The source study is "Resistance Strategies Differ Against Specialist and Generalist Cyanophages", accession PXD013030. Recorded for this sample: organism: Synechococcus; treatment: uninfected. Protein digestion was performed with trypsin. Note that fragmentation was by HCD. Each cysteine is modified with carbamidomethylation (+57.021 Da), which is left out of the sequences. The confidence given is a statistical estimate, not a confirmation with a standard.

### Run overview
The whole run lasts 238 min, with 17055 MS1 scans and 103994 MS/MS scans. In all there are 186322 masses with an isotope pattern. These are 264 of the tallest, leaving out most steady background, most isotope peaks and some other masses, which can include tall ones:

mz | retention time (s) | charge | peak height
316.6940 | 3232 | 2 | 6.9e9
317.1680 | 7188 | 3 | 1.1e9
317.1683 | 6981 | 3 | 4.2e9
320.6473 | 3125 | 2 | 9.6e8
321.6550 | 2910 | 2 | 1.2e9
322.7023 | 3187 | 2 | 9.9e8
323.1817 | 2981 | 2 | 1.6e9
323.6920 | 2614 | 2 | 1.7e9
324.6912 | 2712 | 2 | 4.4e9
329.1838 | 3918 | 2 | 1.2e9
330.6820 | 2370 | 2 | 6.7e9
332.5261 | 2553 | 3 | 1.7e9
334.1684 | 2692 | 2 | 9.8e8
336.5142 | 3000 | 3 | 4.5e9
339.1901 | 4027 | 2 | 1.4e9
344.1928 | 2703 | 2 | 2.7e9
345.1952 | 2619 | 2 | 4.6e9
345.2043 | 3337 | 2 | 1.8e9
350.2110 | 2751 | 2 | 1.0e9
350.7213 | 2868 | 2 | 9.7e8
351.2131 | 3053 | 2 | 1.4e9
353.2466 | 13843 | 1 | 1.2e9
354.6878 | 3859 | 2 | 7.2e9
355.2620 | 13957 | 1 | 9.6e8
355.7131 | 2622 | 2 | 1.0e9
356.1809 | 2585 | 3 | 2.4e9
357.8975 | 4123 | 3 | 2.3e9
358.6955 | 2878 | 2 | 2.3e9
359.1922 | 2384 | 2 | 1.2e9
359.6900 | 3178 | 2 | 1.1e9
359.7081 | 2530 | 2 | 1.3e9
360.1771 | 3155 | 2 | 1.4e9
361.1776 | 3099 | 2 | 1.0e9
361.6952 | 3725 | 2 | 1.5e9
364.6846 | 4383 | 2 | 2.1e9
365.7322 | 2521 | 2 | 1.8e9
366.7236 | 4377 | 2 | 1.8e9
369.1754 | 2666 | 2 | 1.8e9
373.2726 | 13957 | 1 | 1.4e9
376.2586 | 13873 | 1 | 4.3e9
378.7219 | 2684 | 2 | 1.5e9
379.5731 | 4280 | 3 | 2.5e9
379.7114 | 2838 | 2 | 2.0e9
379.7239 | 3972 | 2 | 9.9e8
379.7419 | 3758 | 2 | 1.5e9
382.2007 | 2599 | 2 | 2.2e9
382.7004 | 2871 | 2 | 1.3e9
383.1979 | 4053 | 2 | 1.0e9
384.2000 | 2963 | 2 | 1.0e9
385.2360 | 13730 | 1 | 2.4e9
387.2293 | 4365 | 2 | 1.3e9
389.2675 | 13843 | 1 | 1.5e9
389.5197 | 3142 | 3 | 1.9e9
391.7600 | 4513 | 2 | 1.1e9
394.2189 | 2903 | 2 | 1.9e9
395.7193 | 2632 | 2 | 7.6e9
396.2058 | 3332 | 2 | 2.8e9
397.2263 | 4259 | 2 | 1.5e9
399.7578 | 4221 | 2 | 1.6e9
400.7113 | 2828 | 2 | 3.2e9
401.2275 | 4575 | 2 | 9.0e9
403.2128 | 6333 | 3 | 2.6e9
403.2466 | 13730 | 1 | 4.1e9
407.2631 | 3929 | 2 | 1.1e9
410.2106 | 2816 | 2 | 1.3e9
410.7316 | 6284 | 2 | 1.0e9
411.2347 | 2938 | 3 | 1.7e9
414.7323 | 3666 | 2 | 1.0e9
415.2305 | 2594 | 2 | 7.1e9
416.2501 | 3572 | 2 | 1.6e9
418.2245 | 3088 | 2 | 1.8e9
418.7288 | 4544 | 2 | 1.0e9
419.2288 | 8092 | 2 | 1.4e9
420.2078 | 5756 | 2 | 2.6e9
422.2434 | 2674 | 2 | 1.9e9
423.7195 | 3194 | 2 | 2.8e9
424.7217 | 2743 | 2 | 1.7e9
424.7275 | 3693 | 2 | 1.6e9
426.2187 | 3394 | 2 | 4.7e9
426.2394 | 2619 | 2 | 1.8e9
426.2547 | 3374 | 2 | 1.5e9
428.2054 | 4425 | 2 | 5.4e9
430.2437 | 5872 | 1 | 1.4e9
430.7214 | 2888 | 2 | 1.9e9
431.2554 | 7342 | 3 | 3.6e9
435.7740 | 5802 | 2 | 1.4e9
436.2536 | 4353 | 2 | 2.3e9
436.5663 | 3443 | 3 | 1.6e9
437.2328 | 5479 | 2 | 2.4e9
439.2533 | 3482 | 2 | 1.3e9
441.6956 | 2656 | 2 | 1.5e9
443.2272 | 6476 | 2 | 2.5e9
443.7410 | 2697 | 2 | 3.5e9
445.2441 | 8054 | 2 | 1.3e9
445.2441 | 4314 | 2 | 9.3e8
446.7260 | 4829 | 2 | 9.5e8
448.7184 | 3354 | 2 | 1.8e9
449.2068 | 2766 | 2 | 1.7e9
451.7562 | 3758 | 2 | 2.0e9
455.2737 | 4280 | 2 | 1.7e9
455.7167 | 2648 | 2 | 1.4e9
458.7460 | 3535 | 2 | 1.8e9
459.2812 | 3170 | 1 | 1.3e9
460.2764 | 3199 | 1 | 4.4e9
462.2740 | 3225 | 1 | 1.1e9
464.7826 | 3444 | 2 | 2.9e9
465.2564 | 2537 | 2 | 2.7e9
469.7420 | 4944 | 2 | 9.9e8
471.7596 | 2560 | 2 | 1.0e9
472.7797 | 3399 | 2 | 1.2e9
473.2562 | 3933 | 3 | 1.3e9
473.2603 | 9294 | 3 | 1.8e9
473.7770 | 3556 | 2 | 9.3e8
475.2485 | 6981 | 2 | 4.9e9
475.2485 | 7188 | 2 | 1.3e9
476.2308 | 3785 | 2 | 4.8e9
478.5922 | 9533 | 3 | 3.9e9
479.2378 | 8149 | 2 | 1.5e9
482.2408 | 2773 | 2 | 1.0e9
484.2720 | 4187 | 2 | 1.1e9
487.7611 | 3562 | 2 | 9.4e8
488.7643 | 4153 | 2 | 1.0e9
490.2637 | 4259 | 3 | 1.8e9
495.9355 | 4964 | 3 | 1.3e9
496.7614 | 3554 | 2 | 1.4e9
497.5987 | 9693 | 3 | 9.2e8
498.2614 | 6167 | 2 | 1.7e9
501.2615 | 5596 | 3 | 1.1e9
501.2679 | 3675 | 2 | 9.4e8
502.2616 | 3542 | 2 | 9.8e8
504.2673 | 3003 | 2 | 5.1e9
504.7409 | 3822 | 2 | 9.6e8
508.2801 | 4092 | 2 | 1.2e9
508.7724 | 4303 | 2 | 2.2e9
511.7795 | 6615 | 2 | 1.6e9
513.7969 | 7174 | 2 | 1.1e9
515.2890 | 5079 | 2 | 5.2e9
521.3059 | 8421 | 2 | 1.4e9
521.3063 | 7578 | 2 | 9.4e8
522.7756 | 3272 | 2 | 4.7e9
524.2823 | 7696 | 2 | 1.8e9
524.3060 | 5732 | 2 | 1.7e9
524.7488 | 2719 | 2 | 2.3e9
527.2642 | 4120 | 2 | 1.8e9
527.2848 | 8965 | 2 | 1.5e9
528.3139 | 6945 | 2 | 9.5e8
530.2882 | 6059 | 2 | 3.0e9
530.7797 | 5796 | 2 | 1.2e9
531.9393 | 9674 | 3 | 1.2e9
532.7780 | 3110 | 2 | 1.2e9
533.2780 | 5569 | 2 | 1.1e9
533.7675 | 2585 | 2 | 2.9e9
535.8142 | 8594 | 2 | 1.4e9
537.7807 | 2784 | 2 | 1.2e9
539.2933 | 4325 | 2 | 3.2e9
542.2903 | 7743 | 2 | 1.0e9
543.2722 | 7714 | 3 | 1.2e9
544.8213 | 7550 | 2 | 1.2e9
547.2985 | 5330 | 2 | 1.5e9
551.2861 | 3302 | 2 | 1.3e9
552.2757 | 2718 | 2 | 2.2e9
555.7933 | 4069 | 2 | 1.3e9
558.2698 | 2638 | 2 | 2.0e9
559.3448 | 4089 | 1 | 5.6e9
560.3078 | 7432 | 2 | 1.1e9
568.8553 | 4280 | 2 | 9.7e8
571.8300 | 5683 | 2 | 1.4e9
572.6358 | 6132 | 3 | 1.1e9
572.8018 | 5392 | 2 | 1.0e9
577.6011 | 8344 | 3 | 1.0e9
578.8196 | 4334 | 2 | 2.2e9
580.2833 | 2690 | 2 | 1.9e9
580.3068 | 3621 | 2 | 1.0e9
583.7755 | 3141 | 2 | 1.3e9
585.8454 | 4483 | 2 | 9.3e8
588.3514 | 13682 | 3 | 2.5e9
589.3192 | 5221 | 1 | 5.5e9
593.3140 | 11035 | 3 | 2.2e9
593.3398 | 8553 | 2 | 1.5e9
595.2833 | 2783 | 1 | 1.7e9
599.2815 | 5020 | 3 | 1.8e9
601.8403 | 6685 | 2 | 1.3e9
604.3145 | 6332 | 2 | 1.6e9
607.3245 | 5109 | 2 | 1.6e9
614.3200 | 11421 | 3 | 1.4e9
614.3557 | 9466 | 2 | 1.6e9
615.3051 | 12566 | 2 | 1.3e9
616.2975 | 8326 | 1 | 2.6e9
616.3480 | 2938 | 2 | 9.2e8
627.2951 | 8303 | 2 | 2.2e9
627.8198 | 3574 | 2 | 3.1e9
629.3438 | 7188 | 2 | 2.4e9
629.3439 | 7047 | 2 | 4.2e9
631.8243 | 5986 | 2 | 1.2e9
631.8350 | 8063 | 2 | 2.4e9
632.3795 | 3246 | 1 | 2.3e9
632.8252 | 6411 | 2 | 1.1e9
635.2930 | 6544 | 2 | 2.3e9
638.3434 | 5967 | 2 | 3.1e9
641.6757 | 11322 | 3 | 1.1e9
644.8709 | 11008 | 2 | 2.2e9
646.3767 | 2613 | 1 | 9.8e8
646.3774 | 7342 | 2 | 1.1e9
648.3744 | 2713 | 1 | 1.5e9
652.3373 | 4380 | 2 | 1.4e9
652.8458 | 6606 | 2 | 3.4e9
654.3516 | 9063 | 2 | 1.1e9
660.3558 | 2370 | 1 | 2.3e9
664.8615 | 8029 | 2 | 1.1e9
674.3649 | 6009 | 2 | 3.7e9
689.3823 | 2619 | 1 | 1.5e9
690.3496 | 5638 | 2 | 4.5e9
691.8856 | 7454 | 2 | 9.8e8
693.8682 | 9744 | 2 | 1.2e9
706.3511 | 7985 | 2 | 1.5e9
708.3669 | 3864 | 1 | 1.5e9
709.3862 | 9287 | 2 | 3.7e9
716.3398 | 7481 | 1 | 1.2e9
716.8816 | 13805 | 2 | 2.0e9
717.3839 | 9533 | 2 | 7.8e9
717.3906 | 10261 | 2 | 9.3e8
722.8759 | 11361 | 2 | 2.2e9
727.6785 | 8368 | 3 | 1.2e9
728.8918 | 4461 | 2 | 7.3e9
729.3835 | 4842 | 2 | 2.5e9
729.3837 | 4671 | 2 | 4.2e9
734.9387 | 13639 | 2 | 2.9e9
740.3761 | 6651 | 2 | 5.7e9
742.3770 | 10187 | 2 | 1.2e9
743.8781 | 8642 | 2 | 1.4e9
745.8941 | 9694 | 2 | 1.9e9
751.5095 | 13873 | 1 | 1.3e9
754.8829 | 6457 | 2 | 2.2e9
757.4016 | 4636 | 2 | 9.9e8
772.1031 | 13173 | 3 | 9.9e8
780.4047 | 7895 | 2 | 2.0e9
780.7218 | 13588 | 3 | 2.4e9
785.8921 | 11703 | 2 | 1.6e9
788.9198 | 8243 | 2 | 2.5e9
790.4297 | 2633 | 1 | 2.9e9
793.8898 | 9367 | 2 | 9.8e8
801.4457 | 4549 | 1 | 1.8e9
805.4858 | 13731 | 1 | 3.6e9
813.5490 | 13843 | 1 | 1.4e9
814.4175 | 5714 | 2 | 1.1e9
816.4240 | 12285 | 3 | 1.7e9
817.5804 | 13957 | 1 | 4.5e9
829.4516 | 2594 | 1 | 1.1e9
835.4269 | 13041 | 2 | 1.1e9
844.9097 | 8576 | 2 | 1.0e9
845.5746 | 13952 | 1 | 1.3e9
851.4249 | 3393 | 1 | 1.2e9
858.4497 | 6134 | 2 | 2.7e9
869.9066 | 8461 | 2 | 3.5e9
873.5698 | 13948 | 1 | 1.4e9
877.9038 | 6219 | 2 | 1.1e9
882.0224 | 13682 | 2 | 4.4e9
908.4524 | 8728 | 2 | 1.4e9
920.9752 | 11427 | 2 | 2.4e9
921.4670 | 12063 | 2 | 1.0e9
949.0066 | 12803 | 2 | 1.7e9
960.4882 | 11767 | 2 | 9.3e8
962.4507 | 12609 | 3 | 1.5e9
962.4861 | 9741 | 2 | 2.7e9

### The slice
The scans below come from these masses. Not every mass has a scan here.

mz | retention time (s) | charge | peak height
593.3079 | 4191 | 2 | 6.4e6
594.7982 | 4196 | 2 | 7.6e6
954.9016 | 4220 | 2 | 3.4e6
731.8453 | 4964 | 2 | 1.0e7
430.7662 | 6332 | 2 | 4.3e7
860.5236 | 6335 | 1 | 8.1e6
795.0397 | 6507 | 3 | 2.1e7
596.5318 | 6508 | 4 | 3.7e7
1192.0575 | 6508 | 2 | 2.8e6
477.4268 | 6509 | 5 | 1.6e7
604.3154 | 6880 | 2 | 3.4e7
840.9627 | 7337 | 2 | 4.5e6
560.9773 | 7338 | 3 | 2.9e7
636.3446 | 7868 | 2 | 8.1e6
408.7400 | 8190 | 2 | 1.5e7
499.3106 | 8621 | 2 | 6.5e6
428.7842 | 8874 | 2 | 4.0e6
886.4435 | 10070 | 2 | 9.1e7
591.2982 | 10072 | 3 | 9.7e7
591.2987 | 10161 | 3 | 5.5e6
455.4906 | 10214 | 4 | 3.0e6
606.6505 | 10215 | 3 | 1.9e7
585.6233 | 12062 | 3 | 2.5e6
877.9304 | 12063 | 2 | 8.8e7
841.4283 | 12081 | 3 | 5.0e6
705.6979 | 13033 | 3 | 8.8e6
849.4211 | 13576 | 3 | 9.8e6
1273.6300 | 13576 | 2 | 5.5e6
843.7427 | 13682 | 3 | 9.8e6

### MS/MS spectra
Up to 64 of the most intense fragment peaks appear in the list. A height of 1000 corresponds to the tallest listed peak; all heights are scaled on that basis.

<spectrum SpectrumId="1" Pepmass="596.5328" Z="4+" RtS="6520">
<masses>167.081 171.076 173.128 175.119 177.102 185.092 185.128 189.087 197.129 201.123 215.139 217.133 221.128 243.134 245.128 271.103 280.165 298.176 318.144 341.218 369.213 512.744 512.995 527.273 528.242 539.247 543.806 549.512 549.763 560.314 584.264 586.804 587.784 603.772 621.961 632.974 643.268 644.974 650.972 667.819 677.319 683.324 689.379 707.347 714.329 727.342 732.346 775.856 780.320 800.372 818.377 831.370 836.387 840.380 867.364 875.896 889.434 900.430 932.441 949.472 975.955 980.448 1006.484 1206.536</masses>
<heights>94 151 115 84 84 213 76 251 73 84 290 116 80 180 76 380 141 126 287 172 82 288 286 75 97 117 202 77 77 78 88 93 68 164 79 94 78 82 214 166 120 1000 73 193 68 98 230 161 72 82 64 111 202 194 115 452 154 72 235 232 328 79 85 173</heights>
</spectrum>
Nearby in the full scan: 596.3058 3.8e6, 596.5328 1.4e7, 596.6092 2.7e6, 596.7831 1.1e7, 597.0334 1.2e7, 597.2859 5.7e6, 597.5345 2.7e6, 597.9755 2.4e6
Possible sequences:
1. STFPSLAETDKPELSHDEKHD | very strong, 99%
Peaks accounted for:
271.103  y2
528.242  y4
643.268  y5
780.320  y6
867.364  y7
980.448  y8
1206.536  y10
603.772  y10++
667.819  y11++
775.856  y13++
840.380  y14++
875.896  y15++
584.264  y15+++
932.441  y16++
621.961  y16+++
975.955  y17++
650.972  y17+++
683.324  y18+++
512.744  y18++++
732.346  y19+++
549.512  y19++++
189.087  b2
831.370  y14-H2O++
171.076  b2-H2O
318.144  b3-H2O
167.081  internal PS-H2O
173.128  internal SL-CO
185.092  internal PS
185.128  internal LA
201.123  internal SL
215.139  internal EL-CO
217.133  internal FP-CO
243.134  internal EL
245.128  internal FP
280.165  internal PSL-H2O
298.176  internal PSL
369.213  internal PSLA
512.995  y18++++ M+1
549.763  y19++++ M+1

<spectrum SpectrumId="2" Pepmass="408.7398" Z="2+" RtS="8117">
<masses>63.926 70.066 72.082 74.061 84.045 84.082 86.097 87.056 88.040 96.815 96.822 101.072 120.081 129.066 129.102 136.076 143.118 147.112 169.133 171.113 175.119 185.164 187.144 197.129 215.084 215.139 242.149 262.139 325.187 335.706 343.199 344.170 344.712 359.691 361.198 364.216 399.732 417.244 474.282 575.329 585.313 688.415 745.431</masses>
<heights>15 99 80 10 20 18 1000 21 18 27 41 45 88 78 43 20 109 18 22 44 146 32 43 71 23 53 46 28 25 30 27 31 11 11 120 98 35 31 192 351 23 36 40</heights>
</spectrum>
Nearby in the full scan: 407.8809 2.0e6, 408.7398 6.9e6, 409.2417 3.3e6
Possible sequences:
1. AGLTLWR | very strong, 99%
Peaks accounted for:
175.119  y1
361.198  y2
474.282  y3
575.329  y4
688.415  y5
344.712  y5++
745.431  y6
129.066  b2
242.149  b3
343.199  b4
344.170  y2-NH3
335.706  y5-H2O++
364.216  y6-H2O++
325.187  b4-H2O
101.072  a2
399.732  prec-H2O++
143.118  internal GL-CO
171.113  internal GL
187.144  internal LT-CO
197.129  internal LT-H2O
215.139  internal LT
74.061  Imm-T
86.097  Imm-L/I

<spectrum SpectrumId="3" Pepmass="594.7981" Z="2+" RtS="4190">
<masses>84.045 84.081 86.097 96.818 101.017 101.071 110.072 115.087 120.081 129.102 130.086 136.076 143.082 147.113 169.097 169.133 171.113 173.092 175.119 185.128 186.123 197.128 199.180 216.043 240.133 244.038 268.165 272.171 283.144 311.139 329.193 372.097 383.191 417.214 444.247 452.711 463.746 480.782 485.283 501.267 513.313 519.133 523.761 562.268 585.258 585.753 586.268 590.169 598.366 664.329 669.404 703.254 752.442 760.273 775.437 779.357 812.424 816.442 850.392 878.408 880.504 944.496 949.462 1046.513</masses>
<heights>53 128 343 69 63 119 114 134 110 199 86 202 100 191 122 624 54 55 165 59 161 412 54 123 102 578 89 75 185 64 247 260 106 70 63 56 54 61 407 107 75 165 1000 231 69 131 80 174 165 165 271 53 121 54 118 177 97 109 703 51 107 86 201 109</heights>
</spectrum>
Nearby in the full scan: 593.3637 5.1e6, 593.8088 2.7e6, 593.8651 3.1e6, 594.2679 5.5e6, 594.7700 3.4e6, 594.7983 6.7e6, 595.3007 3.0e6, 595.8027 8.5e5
Possible sequences:
1. AAPVADYGPAEK | very strong, 99%
Peaks accounted for:
147.113  y1
444.247  y4
501.267  y5
664.329  y6
779.357  y7
850.392  y8
949.462  y9
1046.513  y10
523.761  y10++
143.082  b2
240.133  b3
129.102  y1-H2O
130.086  y1-NH3
115.087  a2
268.165  internal APV
383.191  internal PVAD
84.045  Imm-E-H2O
84.081  Imm-K-NH3
136.076  Imm-Y

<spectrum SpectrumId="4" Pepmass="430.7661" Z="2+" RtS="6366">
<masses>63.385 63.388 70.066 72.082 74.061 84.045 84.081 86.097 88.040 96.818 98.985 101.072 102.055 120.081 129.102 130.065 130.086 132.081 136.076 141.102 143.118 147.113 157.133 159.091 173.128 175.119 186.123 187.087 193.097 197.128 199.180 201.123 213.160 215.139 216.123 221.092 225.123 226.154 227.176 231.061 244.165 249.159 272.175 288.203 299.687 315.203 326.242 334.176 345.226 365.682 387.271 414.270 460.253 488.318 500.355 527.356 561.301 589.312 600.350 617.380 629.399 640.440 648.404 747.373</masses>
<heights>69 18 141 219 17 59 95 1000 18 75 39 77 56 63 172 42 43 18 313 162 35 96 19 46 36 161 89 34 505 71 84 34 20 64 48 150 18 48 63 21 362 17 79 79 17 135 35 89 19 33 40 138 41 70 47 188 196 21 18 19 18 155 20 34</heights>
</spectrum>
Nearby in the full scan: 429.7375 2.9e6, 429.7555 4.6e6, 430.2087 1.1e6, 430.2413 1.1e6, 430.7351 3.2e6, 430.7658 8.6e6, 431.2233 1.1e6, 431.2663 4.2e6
Possible sequences:
1. GYILVAPK | very strong, 99%
Peaks accounted for:
147.113  y1
244.165  y2
315.203  y3
414.270  y4
527.356  y5
640.440  y6
221.092  b2
334.176  b3
129.102  y1-H2O
130.086  y1-NH3
226.154  y2-H2O
193.097  a2
199.180  internal IL-CO
213.160  internal LV
227.176  internal IL
326.242  internal ILV
70.066  Imm-P
72.082  Imm-V
84.081  Imm-K-NH3
86.097  Imm-L/I
136.076  Imm-Y

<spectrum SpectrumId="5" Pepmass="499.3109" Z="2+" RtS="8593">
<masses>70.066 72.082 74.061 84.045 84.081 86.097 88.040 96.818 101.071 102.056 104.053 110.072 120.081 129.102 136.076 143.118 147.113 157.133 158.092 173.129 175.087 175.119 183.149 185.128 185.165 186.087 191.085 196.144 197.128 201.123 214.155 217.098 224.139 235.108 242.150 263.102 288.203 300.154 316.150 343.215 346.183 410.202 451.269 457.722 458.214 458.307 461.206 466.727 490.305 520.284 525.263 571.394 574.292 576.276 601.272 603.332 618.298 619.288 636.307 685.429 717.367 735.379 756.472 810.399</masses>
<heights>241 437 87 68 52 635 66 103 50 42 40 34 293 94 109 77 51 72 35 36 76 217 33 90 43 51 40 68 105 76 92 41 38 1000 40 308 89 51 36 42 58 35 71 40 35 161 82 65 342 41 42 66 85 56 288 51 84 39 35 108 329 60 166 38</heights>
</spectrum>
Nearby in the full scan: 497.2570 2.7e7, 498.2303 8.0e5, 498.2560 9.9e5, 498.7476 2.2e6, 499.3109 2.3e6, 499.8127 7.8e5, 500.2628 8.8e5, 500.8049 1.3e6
Possible sequences:
1. QLANLGLLR | very strong, 99%
Peaks accounted for:
175.119  y1
288.203  y2
458.307  y4
571.394  y5
685.429  y6
343.215  y6++
756.472  y7
242.150  b2
158.092  y1-NH3
224.139  b2-H2O
410.202  b4-NH3
101.071  a1
214.155  a2
490.305  prec-H2O++
84.045  Imm-Q-NH3
86.097  Imm-L/I

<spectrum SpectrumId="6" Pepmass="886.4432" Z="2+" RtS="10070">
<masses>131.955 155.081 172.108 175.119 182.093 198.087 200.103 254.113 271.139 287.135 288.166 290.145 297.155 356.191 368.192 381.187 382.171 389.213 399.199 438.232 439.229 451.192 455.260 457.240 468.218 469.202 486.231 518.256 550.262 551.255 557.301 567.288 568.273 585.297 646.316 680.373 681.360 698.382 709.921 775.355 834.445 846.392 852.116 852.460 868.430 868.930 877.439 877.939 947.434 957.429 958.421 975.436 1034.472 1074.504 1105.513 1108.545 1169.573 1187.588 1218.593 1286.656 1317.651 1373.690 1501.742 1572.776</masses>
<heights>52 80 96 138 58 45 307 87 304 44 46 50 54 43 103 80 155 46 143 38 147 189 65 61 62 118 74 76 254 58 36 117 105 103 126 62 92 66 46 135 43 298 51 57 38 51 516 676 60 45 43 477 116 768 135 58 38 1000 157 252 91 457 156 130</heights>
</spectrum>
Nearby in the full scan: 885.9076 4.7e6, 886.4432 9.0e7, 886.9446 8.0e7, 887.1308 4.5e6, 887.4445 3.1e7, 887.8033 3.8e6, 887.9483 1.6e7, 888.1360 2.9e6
Possible sequences:
1. QAAQSVIVEAEQEVDR | very strong, 99%
Peaks accounted for:
175.119  y1
290.145  y2
389.213  y3
518.256  y4
646.316  y5
775.355  y6
846.392  y7
975.436  y8
1074.504  y9
1187.588  y10
1286.656  y11
1373.690  y12
1501.742  y13
1572.776  y14
200.103  b2
271.139  b3
399.199  b4
486.231  b5
585.297  b6
698.382  b7
957.429  y8-H2O
1169.573  y10-H2O
182.093  b2-H2O
254.113  b3-NH3
381.187  b4-H2O
382.171  b4-NH3
468.218  b5-H2O
469.202  b5-NH3
567.288  b6-H2O
568.273  b6-NH3
680.373  b7-H2O
681.360  b7-NH3
172.108  a2
557.301  a6
877.439  prec-H2O++
287.135  internal AQS
877.939  prec-H2O++ M+1

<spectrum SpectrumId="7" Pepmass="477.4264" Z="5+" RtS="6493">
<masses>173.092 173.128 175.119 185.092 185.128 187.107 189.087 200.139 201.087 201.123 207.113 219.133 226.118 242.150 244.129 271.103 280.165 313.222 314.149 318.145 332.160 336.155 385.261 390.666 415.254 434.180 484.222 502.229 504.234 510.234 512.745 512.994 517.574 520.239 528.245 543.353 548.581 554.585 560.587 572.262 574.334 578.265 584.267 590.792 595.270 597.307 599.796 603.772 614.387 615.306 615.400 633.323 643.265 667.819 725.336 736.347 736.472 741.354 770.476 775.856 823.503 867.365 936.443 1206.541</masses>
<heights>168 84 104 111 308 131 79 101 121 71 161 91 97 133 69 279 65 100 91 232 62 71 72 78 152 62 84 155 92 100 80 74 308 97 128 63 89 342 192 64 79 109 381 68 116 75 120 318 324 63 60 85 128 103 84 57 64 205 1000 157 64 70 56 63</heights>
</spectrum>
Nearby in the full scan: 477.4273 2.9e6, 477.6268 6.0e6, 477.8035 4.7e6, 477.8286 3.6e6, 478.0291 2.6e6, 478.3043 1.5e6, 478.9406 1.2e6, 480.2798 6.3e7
Same neutral mass as scan 1, in a different charge state and at about the same time. Shared peaks include scan 1's y4, y5, y7, y10, y10++, y11++, y13++ and y15+++.
Possible sequences:
1. STFPSLAETDKPELSHDEKHD | very strong, 99%
Peaks accounted for:
271.103  y2
528.245  y4
643.265  y5
390.666  y6++
867.365  y7
434.180  y7++
1206.541  y10
603.772  y10++
667.819  y11++
725.336  y12++
775.856  y13++
517.574  y13+++
560.587  y14+++
584.267  y15+++
189.087  b2
336.155  b3
520.239  b5
633.323  b6
510.234  y4-H2O
318.145  b3-H2O
502.229  b5-H2O
314.149  internal FPS-H2O
332.160  internal FPS

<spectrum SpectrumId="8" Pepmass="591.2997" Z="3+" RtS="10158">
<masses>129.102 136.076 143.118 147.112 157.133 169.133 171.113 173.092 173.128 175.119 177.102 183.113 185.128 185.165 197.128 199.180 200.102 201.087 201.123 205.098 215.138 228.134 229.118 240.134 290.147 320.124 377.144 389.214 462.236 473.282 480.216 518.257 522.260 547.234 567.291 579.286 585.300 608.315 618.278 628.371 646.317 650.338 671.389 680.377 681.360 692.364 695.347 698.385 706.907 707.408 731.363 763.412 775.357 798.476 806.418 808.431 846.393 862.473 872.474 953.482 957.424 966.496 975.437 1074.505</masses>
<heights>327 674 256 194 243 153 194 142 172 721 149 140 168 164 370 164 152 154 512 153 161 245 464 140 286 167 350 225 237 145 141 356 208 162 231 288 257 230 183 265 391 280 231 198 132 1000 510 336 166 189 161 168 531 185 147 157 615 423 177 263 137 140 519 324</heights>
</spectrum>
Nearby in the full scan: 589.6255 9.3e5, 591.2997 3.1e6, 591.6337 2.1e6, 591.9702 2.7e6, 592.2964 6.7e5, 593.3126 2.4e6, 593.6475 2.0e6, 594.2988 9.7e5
The same neutral mass as scan 6, at another charge. Recurring here: scan 6's y2, y3, y4, y5, y6, y7, y8 and y9.
Possible sequences:
1. QAAQSVIVEAEQEVDR | very strong, 99%
Peaks accounted for:
175.119  y1
290.147  y2
389.214  y3
518.257  y4
646.317  y5
775.357  y6
846.393  y7
975.437  y8
1074.505  y9
200.102  b2
585.300  b6
698.385  b7
957.424  y8-H2O
567.291  b6-H2O
680.377  b7-H2O
681.360  b7-NH3
Another precursor seems to contribute: LGVGGLEPNELSGFQTR (3+), giving b2 171.113, y5 608.315, y6 695.347, y7 808.431, b10 966.496

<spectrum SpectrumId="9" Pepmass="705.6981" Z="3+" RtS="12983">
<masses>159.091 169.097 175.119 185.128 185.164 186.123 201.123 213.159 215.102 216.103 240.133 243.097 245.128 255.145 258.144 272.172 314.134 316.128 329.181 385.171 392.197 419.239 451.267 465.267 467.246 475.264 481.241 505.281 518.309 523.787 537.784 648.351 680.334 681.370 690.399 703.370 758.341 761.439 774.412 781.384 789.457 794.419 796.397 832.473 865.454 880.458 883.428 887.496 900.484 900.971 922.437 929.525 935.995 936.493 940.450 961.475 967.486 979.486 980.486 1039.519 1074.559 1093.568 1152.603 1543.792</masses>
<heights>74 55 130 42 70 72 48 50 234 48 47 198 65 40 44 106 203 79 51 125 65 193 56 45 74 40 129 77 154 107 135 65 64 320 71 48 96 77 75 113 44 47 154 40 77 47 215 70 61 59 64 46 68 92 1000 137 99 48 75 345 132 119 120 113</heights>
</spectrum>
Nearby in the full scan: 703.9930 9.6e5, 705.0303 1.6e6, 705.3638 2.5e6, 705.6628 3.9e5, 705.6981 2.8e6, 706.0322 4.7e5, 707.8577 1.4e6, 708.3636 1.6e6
Possible sequences:
1. EIQAVWSAGADVIALDATQR picked at isotope +1 | strong, 85%
2. other | very weak, 15%
Peaks accounted for:
175.119  y1
475.264  y4
703.370  y6
774.412  y7
887.496  y8
936.493  y18++
796.397  b7-H2O
159.091  Imm-W

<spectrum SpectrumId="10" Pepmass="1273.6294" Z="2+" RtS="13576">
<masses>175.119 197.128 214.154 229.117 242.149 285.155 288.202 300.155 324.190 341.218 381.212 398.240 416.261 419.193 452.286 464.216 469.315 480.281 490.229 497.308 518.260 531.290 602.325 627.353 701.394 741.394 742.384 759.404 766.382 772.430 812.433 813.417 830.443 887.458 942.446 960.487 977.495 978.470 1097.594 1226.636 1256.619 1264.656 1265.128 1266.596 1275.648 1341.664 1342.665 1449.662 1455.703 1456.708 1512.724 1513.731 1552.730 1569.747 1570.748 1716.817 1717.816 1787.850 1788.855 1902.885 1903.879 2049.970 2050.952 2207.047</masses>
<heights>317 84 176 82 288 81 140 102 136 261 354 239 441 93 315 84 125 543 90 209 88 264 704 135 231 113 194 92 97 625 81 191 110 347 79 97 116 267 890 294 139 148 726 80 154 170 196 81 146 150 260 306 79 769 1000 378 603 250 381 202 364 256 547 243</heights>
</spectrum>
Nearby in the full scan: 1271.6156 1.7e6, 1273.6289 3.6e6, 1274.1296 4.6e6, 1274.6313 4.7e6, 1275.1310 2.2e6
Possible sequences:
1. QLVGVFDAFGGNDEPIDAVADQLR | very strong, 99%
Peaks accounted for:
175.119  y1
288.202  y2
416.261  y3
531.290  y4
602.325  y5
701.394  y6
772.430  y7
887.458  y8
1097.594  y10
1226.636  y11
1341.664  y12
1455.703  y13
1512.724  y14
1569.747  y15
1716.817  y16
1787.850  y17
1902.885  y18
242.149  b2
341.218  b3
398.240  b4
497.308  b5
759.404  b7
830.443  b8
1449.662  b14
1552.730  y15-NH3
324.190  b3-NH3
381.212  b4-NH3
480.281  b5-NH3
627.353  b6-NH3
741.394  b7-H2O
812.433  b8-H2O
813.417  b8-NH3
960.487  b9-NH3
214.154  a2
469.315  a5
229.117  internal ID
300.155  internal IDA
419.193  internal GVFD
1342.665  y12 M+1
1456.708  y13 M+1
1513.731  y14 M+1
1570.748  y15 M+1
1717.816  y16 M+1
1788.855  y17 M+1
1903.879  y18 M+1

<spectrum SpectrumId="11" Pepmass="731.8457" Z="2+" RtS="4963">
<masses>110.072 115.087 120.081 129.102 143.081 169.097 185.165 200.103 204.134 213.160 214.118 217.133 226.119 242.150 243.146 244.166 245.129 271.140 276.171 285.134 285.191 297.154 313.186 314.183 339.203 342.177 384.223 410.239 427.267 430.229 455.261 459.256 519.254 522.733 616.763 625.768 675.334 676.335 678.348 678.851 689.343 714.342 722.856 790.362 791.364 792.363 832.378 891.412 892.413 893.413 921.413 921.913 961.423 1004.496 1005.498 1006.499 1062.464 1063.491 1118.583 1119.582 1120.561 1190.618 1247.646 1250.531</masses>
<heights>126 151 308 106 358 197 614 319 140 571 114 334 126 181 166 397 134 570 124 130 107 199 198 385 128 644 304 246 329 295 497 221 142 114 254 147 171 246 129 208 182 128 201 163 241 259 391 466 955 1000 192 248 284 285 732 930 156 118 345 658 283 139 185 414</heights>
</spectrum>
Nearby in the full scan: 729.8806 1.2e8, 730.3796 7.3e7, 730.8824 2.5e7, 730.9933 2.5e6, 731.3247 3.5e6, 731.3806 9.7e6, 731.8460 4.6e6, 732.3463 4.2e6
Possible sequences:
1. LVMGTETPDEGSAR | strong, 90%
Peaks accounted for:
519.254  y5
832.378  y8
961.423  y9
1062.464  y10
1250.531  y12
625.768  y12++
213.160  b2
522.733  y10-H2O++
616.763  y12-H2O++
714.342  b7-H2O
185.165  a2

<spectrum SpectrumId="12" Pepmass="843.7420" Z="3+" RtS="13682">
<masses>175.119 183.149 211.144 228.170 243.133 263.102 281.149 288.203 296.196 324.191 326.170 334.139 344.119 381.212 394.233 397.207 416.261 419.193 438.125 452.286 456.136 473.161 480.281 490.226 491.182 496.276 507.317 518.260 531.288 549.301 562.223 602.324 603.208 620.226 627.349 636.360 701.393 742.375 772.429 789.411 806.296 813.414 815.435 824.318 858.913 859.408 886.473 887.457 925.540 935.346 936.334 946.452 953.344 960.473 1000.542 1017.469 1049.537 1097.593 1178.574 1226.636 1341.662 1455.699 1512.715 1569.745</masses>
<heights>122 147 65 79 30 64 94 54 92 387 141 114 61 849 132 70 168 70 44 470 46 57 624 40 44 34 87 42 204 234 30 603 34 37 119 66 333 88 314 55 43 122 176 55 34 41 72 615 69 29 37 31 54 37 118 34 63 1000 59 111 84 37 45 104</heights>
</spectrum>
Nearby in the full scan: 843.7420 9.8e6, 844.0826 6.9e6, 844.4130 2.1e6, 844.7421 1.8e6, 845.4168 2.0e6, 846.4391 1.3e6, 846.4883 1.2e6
Relative to scan 10, this peptide measures about 17.04 Da lighter. Recurring here: scan 10's y7, y8, y10, y11, y12, y13, y14 and y15. Shifted by that mass: that scan's b7 to 742.375, b8 to 813.414.
Possible sequences:
1. (-17.03)-QLVGVFDAFGGNDEPIDAVADQLR | strong, 90%
Peaks accounted for:
175.119  y1
288.203  y2
416.261  y3
531.288  y4
602.324  y5
701.393  y6
772.429  y7
887.457  y8
1000.542  y9
1097.593  y10
549.301  y10++
1226.636  y11
1341.662  y12
1455.699  y13
1512.715  y14
1569.745  y15
858.913  y16++
324.191  b3
381.212  b4
480.281  b5
627.349  b6
742.375  b7
813.414  b8
960.473  b9
296.196  a3
452.286  a5
183.149  internal PI-CO
211.144  internal PI
263.102  internal FD
326.170  internal PID
334.139  internal FDA
344.119  internal GGND
397.207  internal PIDA
419.193  internal GVFD
496.276  internal PIDAV
859.408  y16++ M+1

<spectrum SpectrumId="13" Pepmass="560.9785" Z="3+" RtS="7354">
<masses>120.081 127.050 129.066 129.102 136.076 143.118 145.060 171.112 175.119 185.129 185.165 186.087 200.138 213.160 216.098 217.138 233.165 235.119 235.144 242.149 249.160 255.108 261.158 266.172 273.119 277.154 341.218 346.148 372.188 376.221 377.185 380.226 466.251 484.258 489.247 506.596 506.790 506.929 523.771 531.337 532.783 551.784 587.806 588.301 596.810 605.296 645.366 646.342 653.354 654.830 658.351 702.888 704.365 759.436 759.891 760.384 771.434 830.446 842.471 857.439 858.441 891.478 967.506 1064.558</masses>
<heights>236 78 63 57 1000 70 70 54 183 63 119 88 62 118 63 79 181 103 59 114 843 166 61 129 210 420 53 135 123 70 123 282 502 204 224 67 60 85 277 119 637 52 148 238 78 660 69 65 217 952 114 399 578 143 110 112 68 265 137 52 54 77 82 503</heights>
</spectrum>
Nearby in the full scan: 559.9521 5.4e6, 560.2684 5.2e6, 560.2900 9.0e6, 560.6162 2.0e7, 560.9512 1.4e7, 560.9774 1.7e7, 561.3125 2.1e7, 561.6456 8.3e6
Possible sequences:
1. YLVLQPHGQGVNISR | very strong, 99%
Peaks accounted for:
175.119  y1
645.366  y6
830.446  y8
967.506  y9
484.258  y9++
1064.558  y10
532.783  y10++
596.810  y11++
653.354  y12++
702.888  y13++
759.436  y14++
277.154  b2
376.221  b3
587.806  y11-H2O++
588.301  y11-NH3++
891.478  b8-NH3
249.160  a2
185.165  internal LV-CO
186.087  internal GQ
213.160  internal LV
235.119  internal PH
242.149  internal LQ
341.218  internal VLQ
136.076  Imm-Y

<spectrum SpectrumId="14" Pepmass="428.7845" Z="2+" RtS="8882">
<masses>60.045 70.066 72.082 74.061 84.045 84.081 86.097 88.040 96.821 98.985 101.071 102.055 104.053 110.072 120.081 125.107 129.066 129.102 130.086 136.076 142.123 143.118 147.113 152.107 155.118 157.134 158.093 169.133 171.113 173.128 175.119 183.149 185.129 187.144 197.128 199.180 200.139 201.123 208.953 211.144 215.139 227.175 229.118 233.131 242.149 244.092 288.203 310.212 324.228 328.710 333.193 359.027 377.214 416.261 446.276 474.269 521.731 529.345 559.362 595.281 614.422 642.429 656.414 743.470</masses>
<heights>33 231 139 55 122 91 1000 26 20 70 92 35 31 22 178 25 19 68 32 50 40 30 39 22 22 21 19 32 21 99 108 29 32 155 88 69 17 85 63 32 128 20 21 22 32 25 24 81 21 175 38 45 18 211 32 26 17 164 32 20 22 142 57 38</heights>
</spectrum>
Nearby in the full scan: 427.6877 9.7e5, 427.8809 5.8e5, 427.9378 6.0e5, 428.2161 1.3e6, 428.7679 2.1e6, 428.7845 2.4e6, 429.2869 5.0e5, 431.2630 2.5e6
Possible sequences:
1. LTLIGALR | very strong, 99%
Peaks accounted for:
175.119  y1
288.203  y2
416.261  y4
529.345  y5
642.429  y6
743.470  y7
215.139  b2
158.093  y1-NH3
197.128  b2-H2O
310.212  b3-H2O
187.144  a2
101.071  internal GA-CO
129.066  internal GA
143.118  internal IG-CO
157.134  internal AL-CO
171.113  internal IG
185.129  internal AL
199.180  internal LI-CO
227.175  internal LI
242.149  internal IGA
74.061  Imm-T
86.097  Imm-L/I

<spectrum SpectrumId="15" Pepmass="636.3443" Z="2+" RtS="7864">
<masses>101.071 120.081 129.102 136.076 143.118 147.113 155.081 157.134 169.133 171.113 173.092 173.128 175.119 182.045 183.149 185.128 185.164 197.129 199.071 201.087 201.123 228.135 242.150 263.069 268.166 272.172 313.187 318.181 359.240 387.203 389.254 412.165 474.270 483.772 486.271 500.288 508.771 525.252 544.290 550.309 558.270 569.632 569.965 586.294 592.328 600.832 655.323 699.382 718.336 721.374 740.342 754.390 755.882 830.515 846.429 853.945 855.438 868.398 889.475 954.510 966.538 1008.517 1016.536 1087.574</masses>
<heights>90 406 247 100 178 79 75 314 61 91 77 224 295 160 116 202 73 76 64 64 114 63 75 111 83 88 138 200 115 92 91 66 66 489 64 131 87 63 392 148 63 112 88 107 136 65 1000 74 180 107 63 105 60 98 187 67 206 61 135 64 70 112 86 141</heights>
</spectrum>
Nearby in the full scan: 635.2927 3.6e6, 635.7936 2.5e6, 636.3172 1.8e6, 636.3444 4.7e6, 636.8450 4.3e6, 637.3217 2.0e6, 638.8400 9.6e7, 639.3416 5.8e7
Possible sequences:
1. IGFVTVPPGCPK | very strong, 99%
Peaks accounted for:
147.113  y1
558.270  y5
655.323  y6
754.390  y7
855.438  y8
954.510  y9
171.113  b2
318.181  b3
129.102  y1-H2O
500.288  b5-H2O
143.118  a2
412.165  internal PPGC
120.081  Imm-F

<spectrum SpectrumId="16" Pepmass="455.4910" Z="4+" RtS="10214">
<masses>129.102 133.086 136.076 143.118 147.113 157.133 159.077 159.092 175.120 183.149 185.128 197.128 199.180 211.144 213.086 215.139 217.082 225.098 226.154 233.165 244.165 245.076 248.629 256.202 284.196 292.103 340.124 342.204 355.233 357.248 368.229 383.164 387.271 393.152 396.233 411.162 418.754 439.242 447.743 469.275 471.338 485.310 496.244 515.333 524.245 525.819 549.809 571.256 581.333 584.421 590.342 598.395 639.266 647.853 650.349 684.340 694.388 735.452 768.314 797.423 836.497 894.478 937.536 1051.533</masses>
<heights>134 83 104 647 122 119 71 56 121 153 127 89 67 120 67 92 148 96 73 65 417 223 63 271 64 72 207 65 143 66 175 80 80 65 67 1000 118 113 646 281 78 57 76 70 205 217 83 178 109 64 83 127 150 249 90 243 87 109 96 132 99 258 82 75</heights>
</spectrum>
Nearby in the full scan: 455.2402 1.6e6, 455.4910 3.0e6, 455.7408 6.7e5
Possible sequences:
1. HSDAIDELTTHLQLPK picked at isotope +1 | very strong, 99%
Peaks accounted for:
147.113  y1
244.165  y2
357.248  y3
485.310  y4
598.395  y5
735.452  y6
368.229  y6++
836.497  y7
418.754  y7++
937.536  y8
469.275  y8++
525.819  y9++
590.342  y10++
647.853  y11++
797.423  y14++
225.098  b2
340.124  b3
411.162  b4
524.245  b5
639.266  b6
768.314  b7
129.102  y1-H2O
226.154  y2-H2O
581.333  y10-H2O++
393.152  b4-H2O
383.164  a4
157.133  internal AI-CO
183.149  internal LP-CO
185.128  internal AI
197.128  internal LT-H2O
211.144  internal LP
215.139  internal LT
217.082  internal DE-CO
245.076  internal DE
355.233  internal LQL

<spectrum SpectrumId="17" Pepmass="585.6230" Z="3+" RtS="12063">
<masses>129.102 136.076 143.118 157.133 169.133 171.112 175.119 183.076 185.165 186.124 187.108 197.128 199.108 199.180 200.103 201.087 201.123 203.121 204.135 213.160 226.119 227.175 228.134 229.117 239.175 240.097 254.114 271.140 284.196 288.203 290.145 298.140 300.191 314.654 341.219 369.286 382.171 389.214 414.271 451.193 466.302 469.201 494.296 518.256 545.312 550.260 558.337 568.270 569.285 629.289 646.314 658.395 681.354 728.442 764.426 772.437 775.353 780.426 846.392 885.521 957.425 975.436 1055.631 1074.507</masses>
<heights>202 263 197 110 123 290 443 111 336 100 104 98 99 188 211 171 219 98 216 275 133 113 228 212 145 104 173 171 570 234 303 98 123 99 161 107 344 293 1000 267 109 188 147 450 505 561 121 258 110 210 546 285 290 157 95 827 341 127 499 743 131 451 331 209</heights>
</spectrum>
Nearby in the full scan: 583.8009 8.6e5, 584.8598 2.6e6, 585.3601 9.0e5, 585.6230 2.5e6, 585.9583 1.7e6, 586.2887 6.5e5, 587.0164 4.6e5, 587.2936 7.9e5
Against scan 6, this peptide measures about 17.02 Da lighter. Recurring here: scan 6's y2, y3, y4, y5, y6, y7, y8 and y9. Moved by the same mass: scan 6's b2 to 183.076, b3 to 254.114, b4 to 382.171, b5 to 469.201, b6 to 568.270.
Possible sequences:
1. (-17.03)-QAAQSVIVEAEQEVDR | very strong, 99%
Peaks accounted for:
175.119  y1
290.145  y2
389.214  y3
518.256  y4
646.314  y5
775.353  y6
846.392  y7
975.436  y8
1074.507  y9
183.076  b2
254.114  b3
382.171  b4
469.201  b5
568.270  b6
681.354  b7
780.426  b8
629.289  y5-NH3
314.654  y5-H2O++
957.425  y8-H2O
451.193  b5-H2O
550.260  b6-H2O
226.119  a3
271.140  internal AAQ
300.191  internal SVI
Another precursor seems to contribute: IGILNIMPLGK (2+), giving b2 171.112, y2 204.135, b3 284.196, y4 414.271, y5 545.312, y6 658.395, y7 772.437, y8 885.521, y10 1055.631

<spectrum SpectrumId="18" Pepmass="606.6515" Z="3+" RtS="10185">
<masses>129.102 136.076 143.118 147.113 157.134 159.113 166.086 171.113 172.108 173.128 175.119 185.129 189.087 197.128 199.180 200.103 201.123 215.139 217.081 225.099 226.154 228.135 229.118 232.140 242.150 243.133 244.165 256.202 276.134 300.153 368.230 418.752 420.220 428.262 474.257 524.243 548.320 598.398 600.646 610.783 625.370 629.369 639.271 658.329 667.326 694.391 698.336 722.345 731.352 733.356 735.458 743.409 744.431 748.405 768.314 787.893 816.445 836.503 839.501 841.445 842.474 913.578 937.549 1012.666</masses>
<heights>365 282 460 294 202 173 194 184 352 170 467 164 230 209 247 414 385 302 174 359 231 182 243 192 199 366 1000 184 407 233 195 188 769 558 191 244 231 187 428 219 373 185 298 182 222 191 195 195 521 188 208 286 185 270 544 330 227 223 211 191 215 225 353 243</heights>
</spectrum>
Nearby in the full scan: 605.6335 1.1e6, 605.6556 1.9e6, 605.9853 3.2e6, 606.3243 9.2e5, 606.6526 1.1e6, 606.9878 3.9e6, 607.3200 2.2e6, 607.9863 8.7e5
Possible sequences:
1. HSDAIDELTTHLQLPK | very strong, 99%
Peaks accounted for:
147.113  y1
244.165  y2
598.398  y5
735.458  y6
368.230  y6++
836.503  y7
418.752  y7++
937.549  y8
225.099  b2
524.243  b5
639.271  b6
768.314  b7
610.783  b11++
667.326  b12++
731.352  b13++
787.893  b14++
129.102  y1-H2O
226.154  y2-H2O
658.329  b12-H2O++
722.345  b13-H2O++
600.646  prec-H2O+++
300.153  internal DAI

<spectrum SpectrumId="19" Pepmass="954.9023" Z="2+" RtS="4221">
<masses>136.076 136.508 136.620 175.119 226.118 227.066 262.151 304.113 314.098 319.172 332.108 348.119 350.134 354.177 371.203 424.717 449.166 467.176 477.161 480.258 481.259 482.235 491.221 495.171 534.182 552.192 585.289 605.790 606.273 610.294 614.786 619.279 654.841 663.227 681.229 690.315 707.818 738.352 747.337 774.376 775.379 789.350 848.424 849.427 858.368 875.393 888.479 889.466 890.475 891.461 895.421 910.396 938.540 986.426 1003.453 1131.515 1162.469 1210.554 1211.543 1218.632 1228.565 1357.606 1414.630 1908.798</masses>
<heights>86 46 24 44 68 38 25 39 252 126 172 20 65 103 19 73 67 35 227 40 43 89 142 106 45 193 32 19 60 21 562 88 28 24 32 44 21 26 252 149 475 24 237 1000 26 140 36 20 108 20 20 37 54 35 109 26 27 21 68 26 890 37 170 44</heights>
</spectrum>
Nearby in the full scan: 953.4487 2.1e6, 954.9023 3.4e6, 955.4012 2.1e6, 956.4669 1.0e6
Possible sequences:
1. (+42.01)-SDSYGEPQQQGAQGDGSR | very strong, 99%
Peaks accounted for:
175.119  y1
262.151  y2
319.172  y3
491.221  y5
619.279  y6
690.315  y7
747.337  y8
875.393  y9
1003.453  y10
1131.515  y11
1228.565  y12
614.786  y12++
1357.606  y13
1414.630  y14
707.818  y14++
789.350  y15++
332.108  b3
495.171  b4
552.192  b5
681.229  b6
1162.469  b10
858.368  y9-NH3
986.426  y10-NH3
1210.554  y12-H2O
1211.543  y12-NH3
606.273  y12-NH3++
227.066  b2-H2O
314.098  b3-H2O
477.161  b4-H2O
534.182  b5-H2O
663.227  b6-H2O
304.113  a3
467.176  a4
1908.798  prec
226.118  internal PQ
350.134  internal YGE
354.177  internal PQQ
482.235  internal PQQQ
610.294  internal PQQQGA
136.076  Imm-Y

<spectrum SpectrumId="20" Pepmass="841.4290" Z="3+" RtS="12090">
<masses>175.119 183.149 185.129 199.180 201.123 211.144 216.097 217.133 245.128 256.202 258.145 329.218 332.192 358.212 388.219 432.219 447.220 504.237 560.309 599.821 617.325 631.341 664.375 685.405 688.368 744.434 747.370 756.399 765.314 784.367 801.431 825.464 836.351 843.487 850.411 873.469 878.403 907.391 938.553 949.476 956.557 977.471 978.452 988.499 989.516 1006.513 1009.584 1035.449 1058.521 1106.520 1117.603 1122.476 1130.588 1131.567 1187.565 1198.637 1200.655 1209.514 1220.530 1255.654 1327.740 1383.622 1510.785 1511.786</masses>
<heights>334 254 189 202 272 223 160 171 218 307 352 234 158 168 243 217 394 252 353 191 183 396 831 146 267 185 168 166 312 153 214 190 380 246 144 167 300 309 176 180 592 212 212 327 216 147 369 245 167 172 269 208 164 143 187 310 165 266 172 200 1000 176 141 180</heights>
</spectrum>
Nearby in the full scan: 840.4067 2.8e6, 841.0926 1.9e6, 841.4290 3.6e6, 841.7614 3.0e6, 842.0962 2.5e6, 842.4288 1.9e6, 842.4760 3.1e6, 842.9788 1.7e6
Possible sequences:
1. SALKPFQALPFLSSGAAAAM(+15.99)DAGER | strong, 90%
Peaks accounted for:
175.119  y1
432.219  y4
765.314  y7
836.351  y8
907.391  y9
1035.449  y11
1122.476  y12
1209.514  y13
843.487  b8
956.557  b9
1200.655  b11
825.464  b8-H2O
938.553  b9-H2O
216.097  internal SGA
358.212  internal LPF

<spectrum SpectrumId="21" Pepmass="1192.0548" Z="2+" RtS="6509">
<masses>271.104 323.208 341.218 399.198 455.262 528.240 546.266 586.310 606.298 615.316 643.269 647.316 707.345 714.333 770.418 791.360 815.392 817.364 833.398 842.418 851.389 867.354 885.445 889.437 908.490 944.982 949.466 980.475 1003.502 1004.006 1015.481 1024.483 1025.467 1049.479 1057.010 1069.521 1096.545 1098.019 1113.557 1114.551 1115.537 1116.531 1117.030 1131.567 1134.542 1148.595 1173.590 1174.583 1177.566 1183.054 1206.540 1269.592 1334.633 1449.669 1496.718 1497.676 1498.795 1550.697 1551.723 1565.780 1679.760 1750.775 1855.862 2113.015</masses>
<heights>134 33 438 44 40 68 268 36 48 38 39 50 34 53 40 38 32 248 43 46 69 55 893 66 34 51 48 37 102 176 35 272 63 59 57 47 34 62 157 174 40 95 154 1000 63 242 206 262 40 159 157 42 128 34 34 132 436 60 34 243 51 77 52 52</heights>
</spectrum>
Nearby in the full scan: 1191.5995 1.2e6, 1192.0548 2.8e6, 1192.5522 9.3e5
The same neutral mass as scan 7, at another charge and at about the same time. The peaks in common include that scan's y2, y4, y5, y7 and y10.
Possible sequences:
1. STFPSLAETDKPELSHDEKHD | very strong, 99%
Peaks accounted for:
271.104  y2
399.198  y3
528.240  y4
643.269  y5
867.354  y7
1206.540  y10
1334.633  y11
1449.669  y12
1550.697  y13
1679.760  y14
1750.775  y15
1024.483  y18++
1098.019  y19++
833.398  b8
1049.479  b10
1177.566  b11
1855.862  b17
2113.015  b19
1057.010  b19++
1015.481  y18-H2O++
615.316  b6-H2O
815.392  b8-H2O
1116.531  b20-H2O++
1117.030  b20-NH3++
1183.054  prec-H2O++

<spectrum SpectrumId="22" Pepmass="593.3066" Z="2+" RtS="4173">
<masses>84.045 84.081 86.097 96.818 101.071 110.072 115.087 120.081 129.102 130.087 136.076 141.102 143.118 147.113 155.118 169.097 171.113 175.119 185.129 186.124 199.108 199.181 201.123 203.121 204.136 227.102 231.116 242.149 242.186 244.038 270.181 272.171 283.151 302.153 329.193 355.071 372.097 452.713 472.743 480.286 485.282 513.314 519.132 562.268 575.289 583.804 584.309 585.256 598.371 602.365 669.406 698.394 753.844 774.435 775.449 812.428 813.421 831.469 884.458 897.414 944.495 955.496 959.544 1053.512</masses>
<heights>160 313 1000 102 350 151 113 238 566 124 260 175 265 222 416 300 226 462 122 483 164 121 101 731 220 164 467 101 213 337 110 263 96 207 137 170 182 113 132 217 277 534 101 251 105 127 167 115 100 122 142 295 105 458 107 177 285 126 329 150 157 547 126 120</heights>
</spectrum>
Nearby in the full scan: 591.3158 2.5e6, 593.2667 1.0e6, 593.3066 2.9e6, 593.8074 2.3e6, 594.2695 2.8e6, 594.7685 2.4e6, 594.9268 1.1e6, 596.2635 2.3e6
Possible sequences:
1. VMAADGQPQIR | very strong, 99%
Peaks accounted for:
175.119  y1
513.314  y4
698.394  y6
813.421  y7
884.458  y8
955.496  y9
231.116  b2
302.153  b3
203.121  a2
84.045  Imm-Q-NH3
86.097  Imm-L/I
101.071  Imm-Q

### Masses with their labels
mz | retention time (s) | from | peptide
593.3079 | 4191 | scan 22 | VMAADGQPQIR
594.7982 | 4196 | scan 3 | AAPVADYGPAEK
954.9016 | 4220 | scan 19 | (+42.01)-SDSYGEPQQQGAQGDGSR
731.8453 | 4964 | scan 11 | LVMGTETPDEGSAR
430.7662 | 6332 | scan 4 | GYILVAPK
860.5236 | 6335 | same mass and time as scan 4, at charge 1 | GYILVAPK
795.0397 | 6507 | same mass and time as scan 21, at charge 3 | STFPSLAETDKPELSHDEKHD
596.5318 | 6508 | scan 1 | STFPSLAETDKPELSHDEKHD
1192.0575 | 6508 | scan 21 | STFPSLAETDKPELSHDEKHD
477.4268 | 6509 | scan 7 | STFPSLAETDKPELSHDEKHD
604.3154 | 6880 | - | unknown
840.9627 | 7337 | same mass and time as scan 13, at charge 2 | YLVLQPHGQGVNISR
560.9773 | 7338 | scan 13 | YLVLQPHGQGVNISR
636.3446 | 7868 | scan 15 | IGFVTVPPGCPK
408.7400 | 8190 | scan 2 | AGLTLWR
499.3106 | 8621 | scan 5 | QLANLGLLR
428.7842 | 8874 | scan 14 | LTLIGALR
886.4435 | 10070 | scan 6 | QAAQSVIVEAEQEVDR
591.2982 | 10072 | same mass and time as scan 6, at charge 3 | QAAQSVIVEAEQEVDR
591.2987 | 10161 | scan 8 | QAAQSVIVEAEQEVDR
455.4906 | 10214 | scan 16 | HSDAIDELTTHLQLPK picked at isotope +1
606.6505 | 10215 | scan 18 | HSDAIDELTTHLQLPK
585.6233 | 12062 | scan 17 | (-17.03)-QAAQSVIVEAEQEVDR
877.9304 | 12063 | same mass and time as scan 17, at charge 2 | (-17.03)-QAAQSVIVEAEQEVDR
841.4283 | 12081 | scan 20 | SALKPFQALPFLSSGAAAAM(+15.99)DAGER
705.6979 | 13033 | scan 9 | EIQAVWSAGADVIALDATQR picked at isotope +1
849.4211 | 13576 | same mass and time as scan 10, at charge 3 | QLVGVFDAFGGNDEPIDAVADQLR
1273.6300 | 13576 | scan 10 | QLVGVFDAFGGNDEPIDAVADQLR
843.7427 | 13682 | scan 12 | (-17.03)-QLVGVFDAFGGNDEPIDAVADQLR